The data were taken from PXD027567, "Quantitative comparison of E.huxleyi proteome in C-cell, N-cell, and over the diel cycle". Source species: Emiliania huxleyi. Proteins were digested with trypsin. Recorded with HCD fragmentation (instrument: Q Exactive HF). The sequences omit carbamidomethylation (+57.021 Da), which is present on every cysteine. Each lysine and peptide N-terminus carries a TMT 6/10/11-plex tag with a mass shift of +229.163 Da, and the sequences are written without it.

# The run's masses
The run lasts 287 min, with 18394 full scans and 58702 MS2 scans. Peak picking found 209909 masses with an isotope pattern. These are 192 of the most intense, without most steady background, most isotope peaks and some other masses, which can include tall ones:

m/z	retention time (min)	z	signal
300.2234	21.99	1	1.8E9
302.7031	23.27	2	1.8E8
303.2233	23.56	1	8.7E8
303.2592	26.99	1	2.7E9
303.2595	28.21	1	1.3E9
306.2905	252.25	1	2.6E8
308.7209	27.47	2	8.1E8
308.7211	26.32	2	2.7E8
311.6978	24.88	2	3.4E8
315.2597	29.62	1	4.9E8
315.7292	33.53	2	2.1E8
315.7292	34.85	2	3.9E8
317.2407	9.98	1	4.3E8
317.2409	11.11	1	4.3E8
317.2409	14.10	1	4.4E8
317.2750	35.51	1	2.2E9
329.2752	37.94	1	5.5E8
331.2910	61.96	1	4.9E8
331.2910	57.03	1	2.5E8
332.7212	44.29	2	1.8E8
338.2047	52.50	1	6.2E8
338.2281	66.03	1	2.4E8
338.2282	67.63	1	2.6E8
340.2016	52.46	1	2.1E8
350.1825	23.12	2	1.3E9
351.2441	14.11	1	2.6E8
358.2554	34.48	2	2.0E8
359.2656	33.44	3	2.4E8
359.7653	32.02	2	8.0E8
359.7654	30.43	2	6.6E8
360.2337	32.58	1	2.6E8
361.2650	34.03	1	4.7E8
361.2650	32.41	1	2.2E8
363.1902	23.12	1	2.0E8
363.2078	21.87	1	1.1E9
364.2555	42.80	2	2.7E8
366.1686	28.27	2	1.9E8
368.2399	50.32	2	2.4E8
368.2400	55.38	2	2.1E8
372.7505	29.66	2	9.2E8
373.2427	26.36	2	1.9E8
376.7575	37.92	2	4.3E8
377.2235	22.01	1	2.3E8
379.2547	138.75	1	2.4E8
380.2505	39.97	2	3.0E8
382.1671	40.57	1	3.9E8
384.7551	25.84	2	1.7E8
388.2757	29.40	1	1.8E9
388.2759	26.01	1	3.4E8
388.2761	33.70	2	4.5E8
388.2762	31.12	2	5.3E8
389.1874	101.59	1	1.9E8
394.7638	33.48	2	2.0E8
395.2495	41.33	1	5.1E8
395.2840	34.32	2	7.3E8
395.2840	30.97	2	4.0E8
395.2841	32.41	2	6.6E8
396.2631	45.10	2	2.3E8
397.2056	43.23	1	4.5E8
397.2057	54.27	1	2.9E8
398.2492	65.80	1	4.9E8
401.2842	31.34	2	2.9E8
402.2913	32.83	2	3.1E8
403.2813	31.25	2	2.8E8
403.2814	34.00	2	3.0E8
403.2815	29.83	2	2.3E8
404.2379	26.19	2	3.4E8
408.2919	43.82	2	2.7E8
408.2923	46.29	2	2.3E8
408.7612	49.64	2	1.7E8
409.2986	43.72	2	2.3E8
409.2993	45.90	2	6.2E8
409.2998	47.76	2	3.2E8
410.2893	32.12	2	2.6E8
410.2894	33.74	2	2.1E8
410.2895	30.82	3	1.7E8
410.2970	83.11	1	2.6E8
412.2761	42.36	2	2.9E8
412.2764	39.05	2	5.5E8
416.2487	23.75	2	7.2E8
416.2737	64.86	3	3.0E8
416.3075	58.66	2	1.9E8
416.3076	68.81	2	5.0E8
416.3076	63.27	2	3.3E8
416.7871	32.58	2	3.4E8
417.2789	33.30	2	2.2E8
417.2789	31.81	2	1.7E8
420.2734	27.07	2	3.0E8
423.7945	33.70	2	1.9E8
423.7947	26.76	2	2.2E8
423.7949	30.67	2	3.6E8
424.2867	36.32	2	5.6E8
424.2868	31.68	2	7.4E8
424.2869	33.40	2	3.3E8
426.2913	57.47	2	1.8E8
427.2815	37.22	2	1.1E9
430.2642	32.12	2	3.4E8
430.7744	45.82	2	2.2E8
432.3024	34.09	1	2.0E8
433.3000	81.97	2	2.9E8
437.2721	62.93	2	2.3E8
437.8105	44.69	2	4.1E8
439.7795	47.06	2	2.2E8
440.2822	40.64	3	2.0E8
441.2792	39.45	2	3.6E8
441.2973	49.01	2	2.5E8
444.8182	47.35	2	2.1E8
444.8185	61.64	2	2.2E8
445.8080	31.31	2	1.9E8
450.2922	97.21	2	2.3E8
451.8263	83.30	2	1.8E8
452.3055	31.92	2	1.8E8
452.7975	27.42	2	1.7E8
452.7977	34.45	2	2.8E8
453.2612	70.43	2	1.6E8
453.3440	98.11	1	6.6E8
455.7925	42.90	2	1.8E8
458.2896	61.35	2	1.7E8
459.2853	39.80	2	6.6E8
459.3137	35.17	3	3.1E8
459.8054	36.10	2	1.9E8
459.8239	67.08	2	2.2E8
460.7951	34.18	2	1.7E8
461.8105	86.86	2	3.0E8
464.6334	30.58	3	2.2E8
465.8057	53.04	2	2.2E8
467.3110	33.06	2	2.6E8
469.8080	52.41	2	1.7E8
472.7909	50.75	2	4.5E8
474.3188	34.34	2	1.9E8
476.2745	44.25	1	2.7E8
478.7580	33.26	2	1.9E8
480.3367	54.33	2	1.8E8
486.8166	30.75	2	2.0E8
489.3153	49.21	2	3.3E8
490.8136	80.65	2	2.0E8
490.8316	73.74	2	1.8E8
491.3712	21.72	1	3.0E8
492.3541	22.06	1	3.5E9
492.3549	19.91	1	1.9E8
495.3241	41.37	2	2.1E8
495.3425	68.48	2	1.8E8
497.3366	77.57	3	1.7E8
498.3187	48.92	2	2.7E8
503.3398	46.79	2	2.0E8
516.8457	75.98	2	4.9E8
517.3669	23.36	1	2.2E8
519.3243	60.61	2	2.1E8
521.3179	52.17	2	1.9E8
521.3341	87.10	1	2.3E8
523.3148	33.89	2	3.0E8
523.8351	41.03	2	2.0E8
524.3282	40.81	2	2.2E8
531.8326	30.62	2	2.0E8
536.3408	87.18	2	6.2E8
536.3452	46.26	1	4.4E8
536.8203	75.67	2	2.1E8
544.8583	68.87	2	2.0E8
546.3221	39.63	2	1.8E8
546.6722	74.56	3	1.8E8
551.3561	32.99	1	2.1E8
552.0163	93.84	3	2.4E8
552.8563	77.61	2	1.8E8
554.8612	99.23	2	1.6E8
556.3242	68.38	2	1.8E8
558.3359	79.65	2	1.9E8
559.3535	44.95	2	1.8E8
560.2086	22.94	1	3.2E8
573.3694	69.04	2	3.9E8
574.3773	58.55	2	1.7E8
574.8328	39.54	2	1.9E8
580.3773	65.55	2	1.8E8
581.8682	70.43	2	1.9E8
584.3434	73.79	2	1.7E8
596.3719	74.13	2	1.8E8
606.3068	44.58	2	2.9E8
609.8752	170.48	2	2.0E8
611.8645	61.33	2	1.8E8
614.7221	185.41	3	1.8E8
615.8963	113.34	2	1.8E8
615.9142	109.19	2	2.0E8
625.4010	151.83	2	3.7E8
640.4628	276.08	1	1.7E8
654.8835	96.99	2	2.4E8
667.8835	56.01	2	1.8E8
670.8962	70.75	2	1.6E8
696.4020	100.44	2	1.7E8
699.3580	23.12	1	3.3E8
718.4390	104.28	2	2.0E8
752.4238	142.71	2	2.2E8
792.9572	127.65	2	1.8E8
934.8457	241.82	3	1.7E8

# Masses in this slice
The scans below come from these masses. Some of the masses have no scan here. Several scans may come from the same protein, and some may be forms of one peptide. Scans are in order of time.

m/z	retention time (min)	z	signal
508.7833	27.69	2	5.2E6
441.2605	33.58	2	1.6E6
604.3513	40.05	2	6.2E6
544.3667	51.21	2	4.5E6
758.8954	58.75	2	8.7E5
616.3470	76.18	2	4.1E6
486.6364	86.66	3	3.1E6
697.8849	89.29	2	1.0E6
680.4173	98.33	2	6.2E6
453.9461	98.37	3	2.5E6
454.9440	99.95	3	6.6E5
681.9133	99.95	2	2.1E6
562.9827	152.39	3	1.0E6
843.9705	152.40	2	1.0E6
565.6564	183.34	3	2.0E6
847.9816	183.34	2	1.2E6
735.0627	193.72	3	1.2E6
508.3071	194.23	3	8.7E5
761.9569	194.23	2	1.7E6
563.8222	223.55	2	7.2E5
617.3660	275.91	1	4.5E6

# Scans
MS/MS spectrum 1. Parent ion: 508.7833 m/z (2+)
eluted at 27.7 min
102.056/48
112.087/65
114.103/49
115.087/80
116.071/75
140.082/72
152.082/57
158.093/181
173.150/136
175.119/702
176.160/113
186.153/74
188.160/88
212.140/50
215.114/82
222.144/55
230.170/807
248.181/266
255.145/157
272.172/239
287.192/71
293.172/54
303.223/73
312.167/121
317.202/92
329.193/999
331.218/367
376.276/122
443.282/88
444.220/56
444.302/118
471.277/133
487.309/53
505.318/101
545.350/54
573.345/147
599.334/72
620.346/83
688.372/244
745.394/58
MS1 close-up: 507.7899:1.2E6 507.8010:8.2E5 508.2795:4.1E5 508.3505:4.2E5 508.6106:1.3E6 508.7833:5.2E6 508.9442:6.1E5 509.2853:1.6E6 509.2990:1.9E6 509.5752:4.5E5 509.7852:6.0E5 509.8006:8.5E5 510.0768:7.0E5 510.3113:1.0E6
Sequence: TLEDGPR
Assignment confidence: 99%
Protein: acetyl-CoA C-acyltransferase (EHUX00137_LOCUS45, A0A6V2KHM1)
Explained peaks: y3 at 329.193, intact tag at 230.170, y1 at 175.119, b1 at 331.218, b4 at 688.372, y2 at 272.172, y1-17 at 158.093, y2-17 at 255.145, b3 at 573.345, y3-17 at 312.167, b2 at 444.302, a1 at 303.223, imm. R-17 at 112.087, b5 at 745.394, y4 at 444.220, a3 at 545.350, imm. E at 102.056

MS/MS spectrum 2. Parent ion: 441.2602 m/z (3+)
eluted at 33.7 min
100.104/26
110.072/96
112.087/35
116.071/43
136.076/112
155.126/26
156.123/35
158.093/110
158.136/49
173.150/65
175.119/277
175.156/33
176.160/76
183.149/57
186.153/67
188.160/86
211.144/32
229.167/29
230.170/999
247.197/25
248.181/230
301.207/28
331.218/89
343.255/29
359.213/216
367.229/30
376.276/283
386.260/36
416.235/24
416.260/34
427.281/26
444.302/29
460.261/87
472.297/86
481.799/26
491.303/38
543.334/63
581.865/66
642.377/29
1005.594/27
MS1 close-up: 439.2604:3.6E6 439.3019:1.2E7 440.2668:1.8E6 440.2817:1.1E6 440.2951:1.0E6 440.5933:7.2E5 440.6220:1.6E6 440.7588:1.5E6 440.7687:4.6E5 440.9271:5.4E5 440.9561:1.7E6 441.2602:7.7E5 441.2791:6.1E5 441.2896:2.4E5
Sequence: unassigned

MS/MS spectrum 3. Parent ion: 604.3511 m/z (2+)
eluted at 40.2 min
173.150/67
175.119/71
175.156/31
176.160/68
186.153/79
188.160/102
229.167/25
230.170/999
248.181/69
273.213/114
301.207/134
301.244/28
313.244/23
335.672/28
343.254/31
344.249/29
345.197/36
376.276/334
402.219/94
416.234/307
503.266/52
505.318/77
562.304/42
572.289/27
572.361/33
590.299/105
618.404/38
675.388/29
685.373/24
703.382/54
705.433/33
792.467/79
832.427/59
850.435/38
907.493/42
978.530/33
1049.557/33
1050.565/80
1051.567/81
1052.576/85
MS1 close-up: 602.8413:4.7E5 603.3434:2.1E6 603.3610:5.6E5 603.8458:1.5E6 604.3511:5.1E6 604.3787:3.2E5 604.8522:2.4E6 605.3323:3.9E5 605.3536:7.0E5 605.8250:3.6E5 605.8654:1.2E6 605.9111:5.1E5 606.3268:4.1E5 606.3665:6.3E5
Sequence: ADSSLEK
Assignment confidence: 99%
Protein: acetyl-CoA C-acyltransferase (EHUX00137_LOCUS45, A0A6V2KHM1)
Explained peaks: intact tag at 230.170, y1 at 376.276, b2 at 416.234, b1 at 301.207, a1 at 273.213, b4 at 590.299, y5 at 792.467, y2 at 505.318, b6 at 832.427, b5 at 703.382, b3 at 503.266, a4 at 562.304, y6 at 907.493, y3 at 618.404, y4 at 705.433, a5 at 675.388, b4-18 at 572.289, b5-18 at 685.373

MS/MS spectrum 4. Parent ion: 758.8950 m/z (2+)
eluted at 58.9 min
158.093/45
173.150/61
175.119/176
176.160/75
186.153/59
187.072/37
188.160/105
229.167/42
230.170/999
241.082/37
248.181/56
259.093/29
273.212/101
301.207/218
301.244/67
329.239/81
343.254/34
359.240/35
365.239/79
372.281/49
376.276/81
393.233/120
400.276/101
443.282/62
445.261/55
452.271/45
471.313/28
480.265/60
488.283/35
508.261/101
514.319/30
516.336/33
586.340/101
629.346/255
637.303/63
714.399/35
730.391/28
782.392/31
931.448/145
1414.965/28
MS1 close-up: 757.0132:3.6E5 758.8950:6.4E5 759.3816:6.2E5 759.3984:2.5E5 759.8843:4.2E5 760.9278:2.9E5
Sequence: AVADGAGEEELAR
Assignment confidence: 99%
Protein: Protein unc-45 homolog B (EMIHUDRAFT_458938, R1E9U7)
Explained peaks: intact tag at 230.170, b1 at 301.207, y1 at 175.119, y9 at 931.448, b4 at 586.340, b2 at 400.276, a1 at 273.212, a2 at 372.281, y1-17 at 158.093, b6 at 714.399, y3 at 359.240, y4 at 488.283, b3 at 471.313

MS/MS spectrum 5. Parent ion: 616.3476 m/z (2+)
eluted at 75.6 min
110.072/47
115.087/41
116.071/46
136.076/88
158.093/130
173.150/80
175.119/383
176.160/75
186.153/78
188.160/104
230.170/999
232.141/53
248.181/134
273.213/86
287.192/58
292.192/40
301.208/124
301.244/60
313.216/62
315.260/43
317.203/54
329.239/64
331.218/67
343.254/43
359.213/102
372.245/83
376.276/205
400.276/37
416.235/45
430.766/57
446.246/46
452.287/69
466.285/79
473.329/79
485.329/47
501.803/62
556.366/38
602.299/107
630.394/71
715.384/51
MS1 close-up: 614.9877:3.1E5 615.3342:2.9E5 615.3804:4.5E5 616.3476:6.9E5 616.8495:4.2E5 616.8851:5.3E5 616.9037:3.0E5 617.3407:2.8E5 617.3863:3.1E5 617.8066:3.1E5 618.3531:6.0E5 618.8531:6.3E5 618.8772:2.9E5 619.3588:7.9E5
Sequence: EGADLISAAR
Assignment confidence: 80%
Protein: Uncharacterized protein (EMIHUDRAFT_222597, R1FXR3), if the peptide is right
Explained peaks: intact tag at 230.170, y1 at 175.119, y1-17 at 158.093, b4 at 602.299, b1 at 359.213, y6 at 630.394, a1 at 331.218, b5 at 715.384, b2 at 416.235

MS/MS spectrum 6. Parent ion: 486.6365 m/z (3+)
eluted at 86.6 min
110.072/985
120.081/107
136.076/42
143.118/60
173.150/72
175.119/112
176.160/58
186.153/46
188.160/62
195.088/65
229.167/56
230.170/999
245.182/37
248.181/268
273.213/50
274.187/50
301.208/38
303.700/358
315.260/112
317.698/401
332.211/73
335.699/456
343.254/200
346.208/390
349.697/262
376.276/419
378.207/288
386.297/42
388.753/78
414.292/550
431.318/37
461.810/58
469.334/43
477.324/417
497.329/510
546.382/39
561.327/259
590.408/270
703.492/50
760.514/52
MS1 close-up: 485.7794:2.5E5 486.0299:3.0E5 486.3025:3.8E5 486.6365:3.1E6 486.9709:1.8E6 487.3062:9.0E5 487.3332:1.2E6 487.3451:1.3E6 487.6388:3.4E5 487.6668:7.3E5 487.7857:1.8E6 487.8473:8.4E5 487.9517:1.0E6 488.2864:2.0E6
Sequence: LAM[+15.9949]HGLLTK
Assignment confidence: 99%
Protein: acetyl-CoA C-acyltransferase (EHUX00137_LOCUS45, A0A6V2KHM1)
Explained peaks: intact tag at 230.170, imm. H at 110.072, b2 at 414.292, b3-64 at 497.329, y1 at 376.276, y2 at 477.324, b5^2+ at 378.207, y3 at 590.408, b4^2+ at 349.697, b3 at 561.327, b1 at 343.254, a1 at 315.260, internal-HG at 195.088, y5 at 760.514, y4 at 703.492, a2 at 386.297

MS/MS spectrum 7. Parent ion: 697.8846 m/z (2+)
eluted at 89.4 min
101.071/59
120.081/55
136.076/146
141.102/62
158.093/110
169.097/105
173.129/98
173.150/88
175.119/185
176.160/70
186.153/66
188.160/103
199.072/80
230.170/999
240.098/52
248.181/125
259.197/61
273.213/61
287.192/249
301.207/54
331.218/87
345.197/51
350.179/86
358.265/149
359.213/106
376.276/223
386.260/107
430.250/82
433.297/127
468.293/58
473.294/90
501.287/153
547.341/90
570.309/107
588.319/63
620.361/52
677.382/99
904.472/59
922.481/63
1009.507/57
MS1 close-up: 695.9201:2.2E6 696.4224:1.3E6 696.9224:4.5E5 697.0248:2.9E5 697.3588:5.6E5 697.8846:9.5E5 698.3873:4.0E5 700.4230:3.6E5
Sequence: GVSFGASSLQGR
Assignment confidence: 99%
Protein: PPM-type phosphatase domain-containing protein (EHUX00137_LOCUS15570, A0A7S3S8E6)
Explained peaks: intact tag at 230.170, b1 at 287.192, y1 at 175.119, a2 at 358.265, y1-17 at 158.093, b2 at 386.260, b5 at 677.382, b3 at 473.294, b8 at 922.481, a1 at 259.197, b8-18 at 904.472, imm. Q at 101.071, y10 at 1009.507, imm. F at 120.081, b4 at 620.361

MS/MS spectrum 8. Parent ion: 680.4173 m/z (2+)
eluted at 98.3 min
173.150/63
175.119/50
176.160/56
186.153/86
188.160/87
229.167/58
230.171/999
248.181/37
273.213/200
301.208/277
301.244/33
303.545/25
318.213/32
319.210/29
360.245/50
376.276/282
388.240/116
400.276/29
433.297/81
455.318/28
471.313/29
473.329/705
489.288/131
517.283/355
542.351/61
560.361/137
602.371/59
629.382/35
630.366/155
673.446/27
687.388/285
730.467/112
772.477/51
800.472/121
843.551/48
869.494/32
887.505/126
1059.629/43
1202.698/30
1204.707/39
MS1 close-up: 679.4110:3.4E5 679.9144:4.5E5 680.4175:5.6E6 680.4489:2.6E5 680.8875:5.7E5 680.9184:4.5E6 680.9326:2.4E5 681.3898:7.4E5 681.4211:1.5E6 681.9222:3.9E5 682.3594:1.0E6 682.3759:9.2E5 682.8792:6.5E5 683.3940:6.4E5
Sequence: ASELGLSPK
Assignment confidence: 99%
Protein: acetyl-CoA C-acyltransferase (EHUX00137_LOCUS45, A0A6V2KHM1)
Explained peaks: intact tag at 230.171, y2 at 473.329, b3 at 517.283, b5 at 687.388, y1 at 376.276, b1 at 301.208, a1 at 273.213, b4 at 630.366, y3 at 560.361, a3 at 489.288, b7 at 887.505, b6 at 800.472, b2 at 388.240, y5 at 730.467, y3-18 at 542.351, a4 at 602.371, a6 at 772.477, a2 at 360.245, y6 at 843.551, y8 at 1059.629, b7-18 at 869.494, y2-18 at 455.318, y4 at 673.446

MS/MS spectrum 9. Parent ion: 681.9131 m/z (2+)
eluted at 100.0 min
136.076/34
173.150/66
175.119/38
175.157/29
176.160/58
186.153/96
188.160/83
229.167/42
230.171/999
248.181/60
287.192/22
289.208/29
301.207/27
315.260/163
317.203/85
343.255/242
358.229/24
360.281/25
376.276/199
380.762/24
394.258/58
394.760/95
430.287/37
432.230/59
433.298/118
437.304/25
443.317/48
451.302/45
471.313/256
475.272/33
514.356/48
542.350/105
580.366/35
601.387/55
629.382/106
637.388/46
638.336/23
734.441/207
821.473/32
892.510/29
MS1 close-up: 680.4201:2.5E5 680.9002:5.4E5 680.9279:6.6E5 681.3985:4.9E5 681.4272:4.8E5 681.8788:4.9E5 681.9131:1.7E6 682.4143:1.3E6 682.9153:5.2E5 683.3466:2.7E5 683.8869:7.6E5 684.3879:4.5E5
Sequence: LQASPGFGK
Assignment confidence: 99%
Protein: PPM-type phosphatase domain-containing protein (EHUX00137_LOCUS15570, A0A7S3S8E6)
Explained peaks: intact tag at 230.171, b2 at 471.313, b1 at 343.255, y5 at 734.441, y1 at 376.276, a1 at 315.260, y2 at 433.298, b4 at 629.382, b3 at 542.350, a4 at 601.387, a2 at 443.317, a3 at 514.356, y4 at 637.388, y3 at 580.366, y6 at 821.473, y7 at 892.510

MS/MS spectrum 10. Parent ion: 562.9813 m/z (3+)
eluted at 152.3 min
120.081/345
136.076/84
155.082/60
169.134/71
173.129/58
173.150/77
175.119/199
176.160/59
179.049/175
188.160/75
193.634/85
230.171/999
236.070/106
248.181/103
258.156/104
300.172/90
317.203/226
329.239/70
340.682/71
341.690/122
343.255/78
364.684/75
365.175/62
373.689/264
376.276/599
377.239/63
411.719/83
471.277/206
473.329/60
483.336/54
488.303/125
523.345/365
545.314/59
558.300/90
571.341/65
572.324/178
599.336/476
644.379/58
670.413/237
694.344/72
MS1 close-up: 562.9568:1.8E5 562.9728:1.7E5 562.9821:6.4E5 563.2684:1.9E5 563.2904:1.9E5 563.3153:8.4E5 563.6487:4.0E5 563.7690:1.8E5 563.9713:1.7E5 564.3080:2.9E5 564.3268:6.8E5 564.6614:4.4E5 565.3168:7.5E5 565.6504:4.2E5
Sequence: SPGQM[+15.9949]ASIFFK
Assignment confidence: 99%
Protein: acetyl-CoA C-acyltransferase (EHUX00137_LOCUS45, A0A6V2KHM1)
Explained peaks: intact tag at 230.171, y1 at 376.276, b4 at 599.336, y2 at 523.345, imm. F at 120.081, y3 at 670.413, b1 at 317.203, b3 at 471.277, a4 at 571.341

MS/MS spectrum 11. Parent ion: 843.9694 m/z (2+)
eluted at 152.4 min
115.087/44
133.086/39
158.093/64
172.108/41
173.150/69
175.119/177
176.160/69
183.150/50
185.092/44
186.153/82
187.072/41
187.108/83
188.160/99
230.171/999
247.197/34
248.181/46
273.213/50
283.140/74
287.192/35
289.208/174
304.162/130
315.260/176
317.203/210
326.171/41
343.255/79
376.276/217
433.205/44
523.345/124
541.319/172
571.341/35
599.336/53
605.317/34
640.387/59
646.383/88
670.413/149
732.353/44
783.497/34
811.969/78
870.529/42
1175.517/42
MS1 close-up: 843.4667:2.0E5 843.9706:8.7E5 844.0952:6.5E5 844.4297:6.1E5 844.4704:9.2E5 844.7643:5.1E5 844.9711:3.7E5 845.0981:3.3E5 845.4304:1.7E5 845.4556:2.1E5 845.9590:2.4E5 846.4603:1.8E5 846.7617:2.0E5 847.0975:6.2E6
The same neutral mass as scan 10, at another charge and at about the same time. Shared peaks include that scan's b1, b4, y1, y2 and y3.
Sequence: SPGQM[+15.9949]ASIFFK
Assignment confidence: 99%
Protein: acetyl-CoA C-acyltransferase (EHUX00137_LOCUS45, A0A6V2KHM1)
Explained peaks: intact tag at 230.171, y1 at 376.276, b1 at 317.203, a1 at 289.208, y3 at 670.413, y2 at 523.345, precursor-64^2+ at 811.969, internal-PGQ at 283.140, b4 at 599.336, y5 at 870.529, a4 at 571.341, y4 at 783.497

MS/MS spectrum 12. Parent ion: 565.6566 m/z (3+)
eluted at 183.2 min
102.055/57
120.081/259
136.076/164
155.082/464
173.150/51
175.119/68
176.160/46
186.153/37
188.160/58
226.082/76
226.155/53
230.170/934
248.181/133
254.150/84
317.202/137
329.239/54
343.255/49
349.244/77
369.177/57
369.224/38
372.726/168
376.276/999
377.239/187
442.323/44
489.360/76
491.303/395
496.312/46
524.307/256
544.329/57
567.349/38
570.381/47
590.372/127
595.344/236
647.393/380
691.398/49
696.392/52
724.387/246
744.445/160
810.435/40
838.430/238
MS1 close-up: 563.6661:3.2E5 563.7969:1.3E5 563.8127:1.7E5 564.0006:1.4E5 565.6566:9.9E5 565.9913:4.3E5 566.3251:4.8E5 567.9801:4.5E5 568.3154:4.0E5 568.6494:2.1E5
Sequence: FFAENLPGVDK
Assignment confidence: 99%
Protein: acetyl-CoA C-acyltransferase (EHUX00137_LOCUS45, A0A6V2KHM1)
Explained peaks: y1 at 376.276, intact tag at 230.170, internal-PG at 155.082, y2 at 491.303, y4 at 647.393, imm. F at 120.081, b2 at 524.307, b4 at 724.387, b5 at 838.430, b3 at 595.344, b1 at 377.239, y5^2+ at 372.726, y5 at 744.445, y3 at 590.372, internal-PGV at 254.150, a1 at 349.244, imm. E at 102.055, internal-PGVD at 369.177, a4 at 696.392, a2 at 496.312, a5 at 810.435, a3 at 567.349

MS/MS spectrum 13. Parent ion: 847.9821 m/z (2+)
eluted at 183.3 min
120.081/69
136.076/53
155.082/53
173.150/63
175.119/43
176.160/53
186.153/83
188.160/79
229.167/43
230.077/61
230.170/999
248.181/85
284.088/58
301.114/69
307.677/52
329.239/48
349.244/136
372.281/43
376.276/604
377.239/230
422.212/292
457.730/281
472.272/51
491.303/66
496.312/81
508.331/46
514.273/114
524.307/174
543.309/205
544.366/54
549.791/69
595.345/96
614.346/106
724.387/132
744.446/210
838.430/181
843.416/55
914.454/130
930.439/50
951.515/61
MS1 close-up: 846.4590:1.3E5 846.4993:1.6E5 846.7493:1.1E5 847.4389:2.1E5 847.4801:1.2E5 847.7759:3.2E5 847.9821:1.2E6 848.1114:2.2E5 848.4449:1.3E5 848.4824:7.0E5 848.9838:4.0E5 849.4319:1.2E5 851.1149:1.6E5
The same neutral mass as scan 12, at another charge and at about the same time. Shared peaks include scan 12's b1, b2, b3, b4, b5, y1, y2 and y5.
Sequence: FFAENLPGVDK
Assignment confidence: 99%
Protein: acetyl-CoA C-acyltransferase (EHUX00137_LOCUS45, A0A6V2KHM1)
Explained peaks: intact tag at 230.170, y1 at 376.276, b1 at 377.239, y5 at 744.446, b5 at 838.430, b2 at 524.307, a1 at 349.244, b4 at 724.387, b3 at 595.345, a2 at 496.312, imm. F at 120.081, y2 at 491.303, b6 at 951.515

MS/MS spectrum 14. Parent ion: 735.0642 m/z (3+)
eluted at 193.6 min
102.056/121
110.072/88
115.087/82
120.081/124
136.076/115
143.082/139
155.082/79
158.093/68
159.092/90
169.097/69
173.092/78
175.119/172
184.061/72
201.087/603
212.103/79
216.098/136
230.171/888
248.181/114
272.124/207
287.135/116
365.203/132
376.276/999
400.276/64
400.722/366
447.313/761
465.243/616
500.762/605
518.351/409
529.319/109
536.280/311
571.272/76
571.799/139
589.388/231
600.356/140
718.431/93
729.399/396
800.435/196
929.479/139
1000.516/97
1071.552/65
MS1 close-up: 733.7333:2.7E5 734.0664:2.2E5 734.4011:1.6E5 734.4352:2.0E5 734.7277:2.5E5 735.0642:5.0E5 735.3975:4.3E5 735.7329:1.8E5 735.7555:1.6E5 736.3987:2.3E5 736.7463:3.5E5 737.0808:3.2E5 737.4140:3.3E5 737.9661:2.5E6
Sequence: VAEAEAEAAAEAAAEAAAK isolated at M+1
Assignment confidence: 99%
Protein: Protein unc-45 homolog B (EMIHUDRAFT_458938, R1E9U7)
Explained peaks: y1 at 376.276, intact tag at 230.171, y2 at 447.313, y3 at 518.351, b5 at 729.399, y4 at 589.388, internal-AEA at 272.124, b6 at 800.435, b4 at 600.356, b7 at 929.479, imm. E at 102.056, b3 at 529.319, b8 at 1000.516, y5 at 718.431, b9 at 1071.552, b2 at 400.276

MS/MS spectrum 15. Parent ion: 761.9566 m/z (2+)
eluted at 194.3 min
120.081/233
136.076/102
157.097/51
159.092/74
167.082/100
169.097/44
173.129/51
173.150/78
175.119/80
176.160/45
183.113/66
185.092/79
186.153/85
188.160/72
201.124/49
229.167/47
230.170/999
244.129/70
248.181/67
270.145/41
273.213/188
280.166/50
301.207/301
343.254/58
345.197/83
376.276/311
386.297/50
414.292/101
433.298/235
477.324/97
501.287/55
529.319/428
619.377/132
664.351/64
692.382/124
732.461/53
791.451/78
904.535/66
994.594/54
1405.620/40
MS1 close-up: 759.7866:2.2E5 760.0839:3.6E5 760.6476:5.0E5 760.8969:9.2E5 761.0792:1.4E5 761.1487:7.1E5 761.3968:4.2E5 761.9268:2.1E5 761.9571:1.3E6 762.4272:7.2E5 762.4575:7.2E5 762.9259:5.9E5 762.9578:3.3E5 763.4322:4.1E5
Sequence: AIDYVLWGK
Assignment confidence: 99%
Protein: acetyl-CoA C-acyltransferase (EHUX00137_LOCUS45, A0A6V2KHM1)
Explained peaks: intact tag at 230.170, b3 at 529.319, y1 at 376.276, b1 at 301.207, y2 at 433.298, a1 at 273.213, y3 at 619.377, b4 at 692.382, imm. Y at 136.076, b2 at 414.292, b5 at 791.451, imm. W at 159.092, b6 at 904.535, y6 at 994.594, y4 at 732.461, a2 at 386.297

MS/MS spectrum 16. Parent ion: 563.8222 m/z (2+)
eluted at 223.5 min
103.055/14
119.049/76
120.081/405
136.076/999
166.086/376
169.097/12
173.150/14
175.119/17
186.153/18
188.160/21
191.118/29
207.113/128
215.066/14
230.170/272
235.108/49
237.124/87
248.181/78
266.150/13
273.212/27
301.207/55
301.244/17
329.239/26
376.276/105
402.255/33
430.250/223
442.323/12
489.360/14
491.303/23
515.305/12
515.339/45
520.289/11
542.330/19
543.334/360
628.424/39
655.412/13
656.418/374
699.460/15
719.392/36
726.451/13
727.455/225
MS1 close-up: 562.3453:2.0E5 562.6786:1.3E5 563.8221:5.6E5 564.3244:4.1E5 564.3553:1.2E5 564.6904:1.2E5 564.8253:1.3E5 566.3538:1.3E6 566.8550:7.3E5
Sequence: AELLAYAF
Assignment confidence: 99%
Protein: acetyl-CoA C-acyltransferase (EHUX00137_LOCUS45, A0A6V2KHM1)
Explained peaks: imm. Y at 136.076, imm. F at 120.081, y1 at 166.086, b4 at 656.418, b3 at 543.334, intact tag at 230.170, b5 at 727.455, b2 at 430.250, internal-AY-28 at 207.113, y2 at 237.124, b1 at 301.207, internal-AY at 235.108, a3 at 515.339, a4 at 628.424, a2 at 402.255, a1 at 273.212, a5 at 699.460

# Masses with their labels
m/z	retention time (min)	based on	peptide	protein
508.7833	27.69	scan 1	TLEDGPR	acetyl-CoA C-acyltransferase (A0A6V2KHM1)
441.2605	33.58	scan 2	unknown	-
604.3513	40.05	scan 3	ADSSLEK	acetyl-CoA C-acyltransferase (A0A6V2KHM1)
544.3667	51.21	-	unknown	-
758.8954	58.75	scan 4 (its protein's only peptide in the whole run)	AVADGAGEEELAR	Protein unc-45 homolog B (R1E9U7) (rests on one peptide)
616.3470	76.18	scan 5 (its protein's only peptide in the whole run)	EGADLISAAR (uncertain)	Uncharacterized protein (R1FXR3), if the peptide is right (rests on one peptide)
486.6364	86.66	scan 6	LAM[+15.9949]HGLLTK	acetyl-CoA C-acyltransferase (A0A6V2KHM1)
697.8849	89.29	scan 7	GVSFGASSLQGR	PPM-type phosphatase domain-containing protein (A0A7S3S8E6)
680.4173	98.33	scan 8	ASELGLSPK	acetyl-CoA C-acyltransferase (A0A6V2KHM1)
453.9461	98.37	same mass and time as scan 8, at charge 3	ASELGLSPK	acetyl-CoA C-acyltransferase (A0A6V2KHM1)
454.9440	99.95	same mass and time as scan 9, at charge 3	LQASPGFGK	PPM-type phosphatase domain-containing protein (A0A7S3S8E6)
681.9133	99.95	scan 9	LQASPGFGK	PPM-type phosphatase domain-containing protein (A0A7S3S8E6)
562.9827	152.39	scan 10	SPGQM[+15.9949]ASIFFK	acetyl-CoA C-acyltransferase (A0A6V2KHM1)
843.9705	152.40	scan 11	SPGQM[+15.9949]ASIFFK	acetyl-CoA C-acyltransferase (A0A6V2KHM1)
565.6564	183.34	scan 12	FFAENLPGVDK	acetyl-CoA C-acyltransferase (A0A6V2KHM1)
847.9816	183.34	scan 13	FFAENLPGVDK	acetyl-CoA C-acyltransferase (A0A6V2KHM1)
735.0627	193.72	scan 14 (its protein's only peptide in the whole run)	VAEAEAEAAAEAAAEAAAK isolated at M+1	Protein unc-45 homolog B (R1E9U7) (rests on one peptide)
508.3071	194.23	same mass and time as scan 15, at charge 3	AIDYVLWGK	acetyl-CoA C-acyltransferase (A0A6V2KHM1)
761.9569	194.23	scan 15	AIDYVLWGK	acetyl-CoA C-acyltransferase (A0A6V2KHM1)
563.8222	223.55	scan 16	AELLAYAF	acetyl-CoA C-acyltransferase (A0A6V2KHM1)
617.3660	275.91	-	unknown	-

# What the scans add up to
- Scans 1, 3, 6, 8, 10, 11, 12, 13, 15 and 16: 8 peptides of acetyl-CoA C-acyltransferase (EHUX00137_LOCUS45, A0A6V2KHM1). These scans cover residues 70-78, 85-93, 179-189, 262-275, 313-329 and 385-395 of its 461 residues.
- Scans 4 and 14: 2 peptides of Protein unc-45 homolog B (EMIHUDRAFT_458938, R1E9U7). These scans cover residues 142-154 and 890-908 of its 934 residues.
- Scans 7 and 9: 2 peptides of PPM-type phosphatase domain-containing protein (EHUX00137_LOCUS15570, A0A7S3S8E6). These scans cover residues 38-49 and 93-101 of its 397 residues.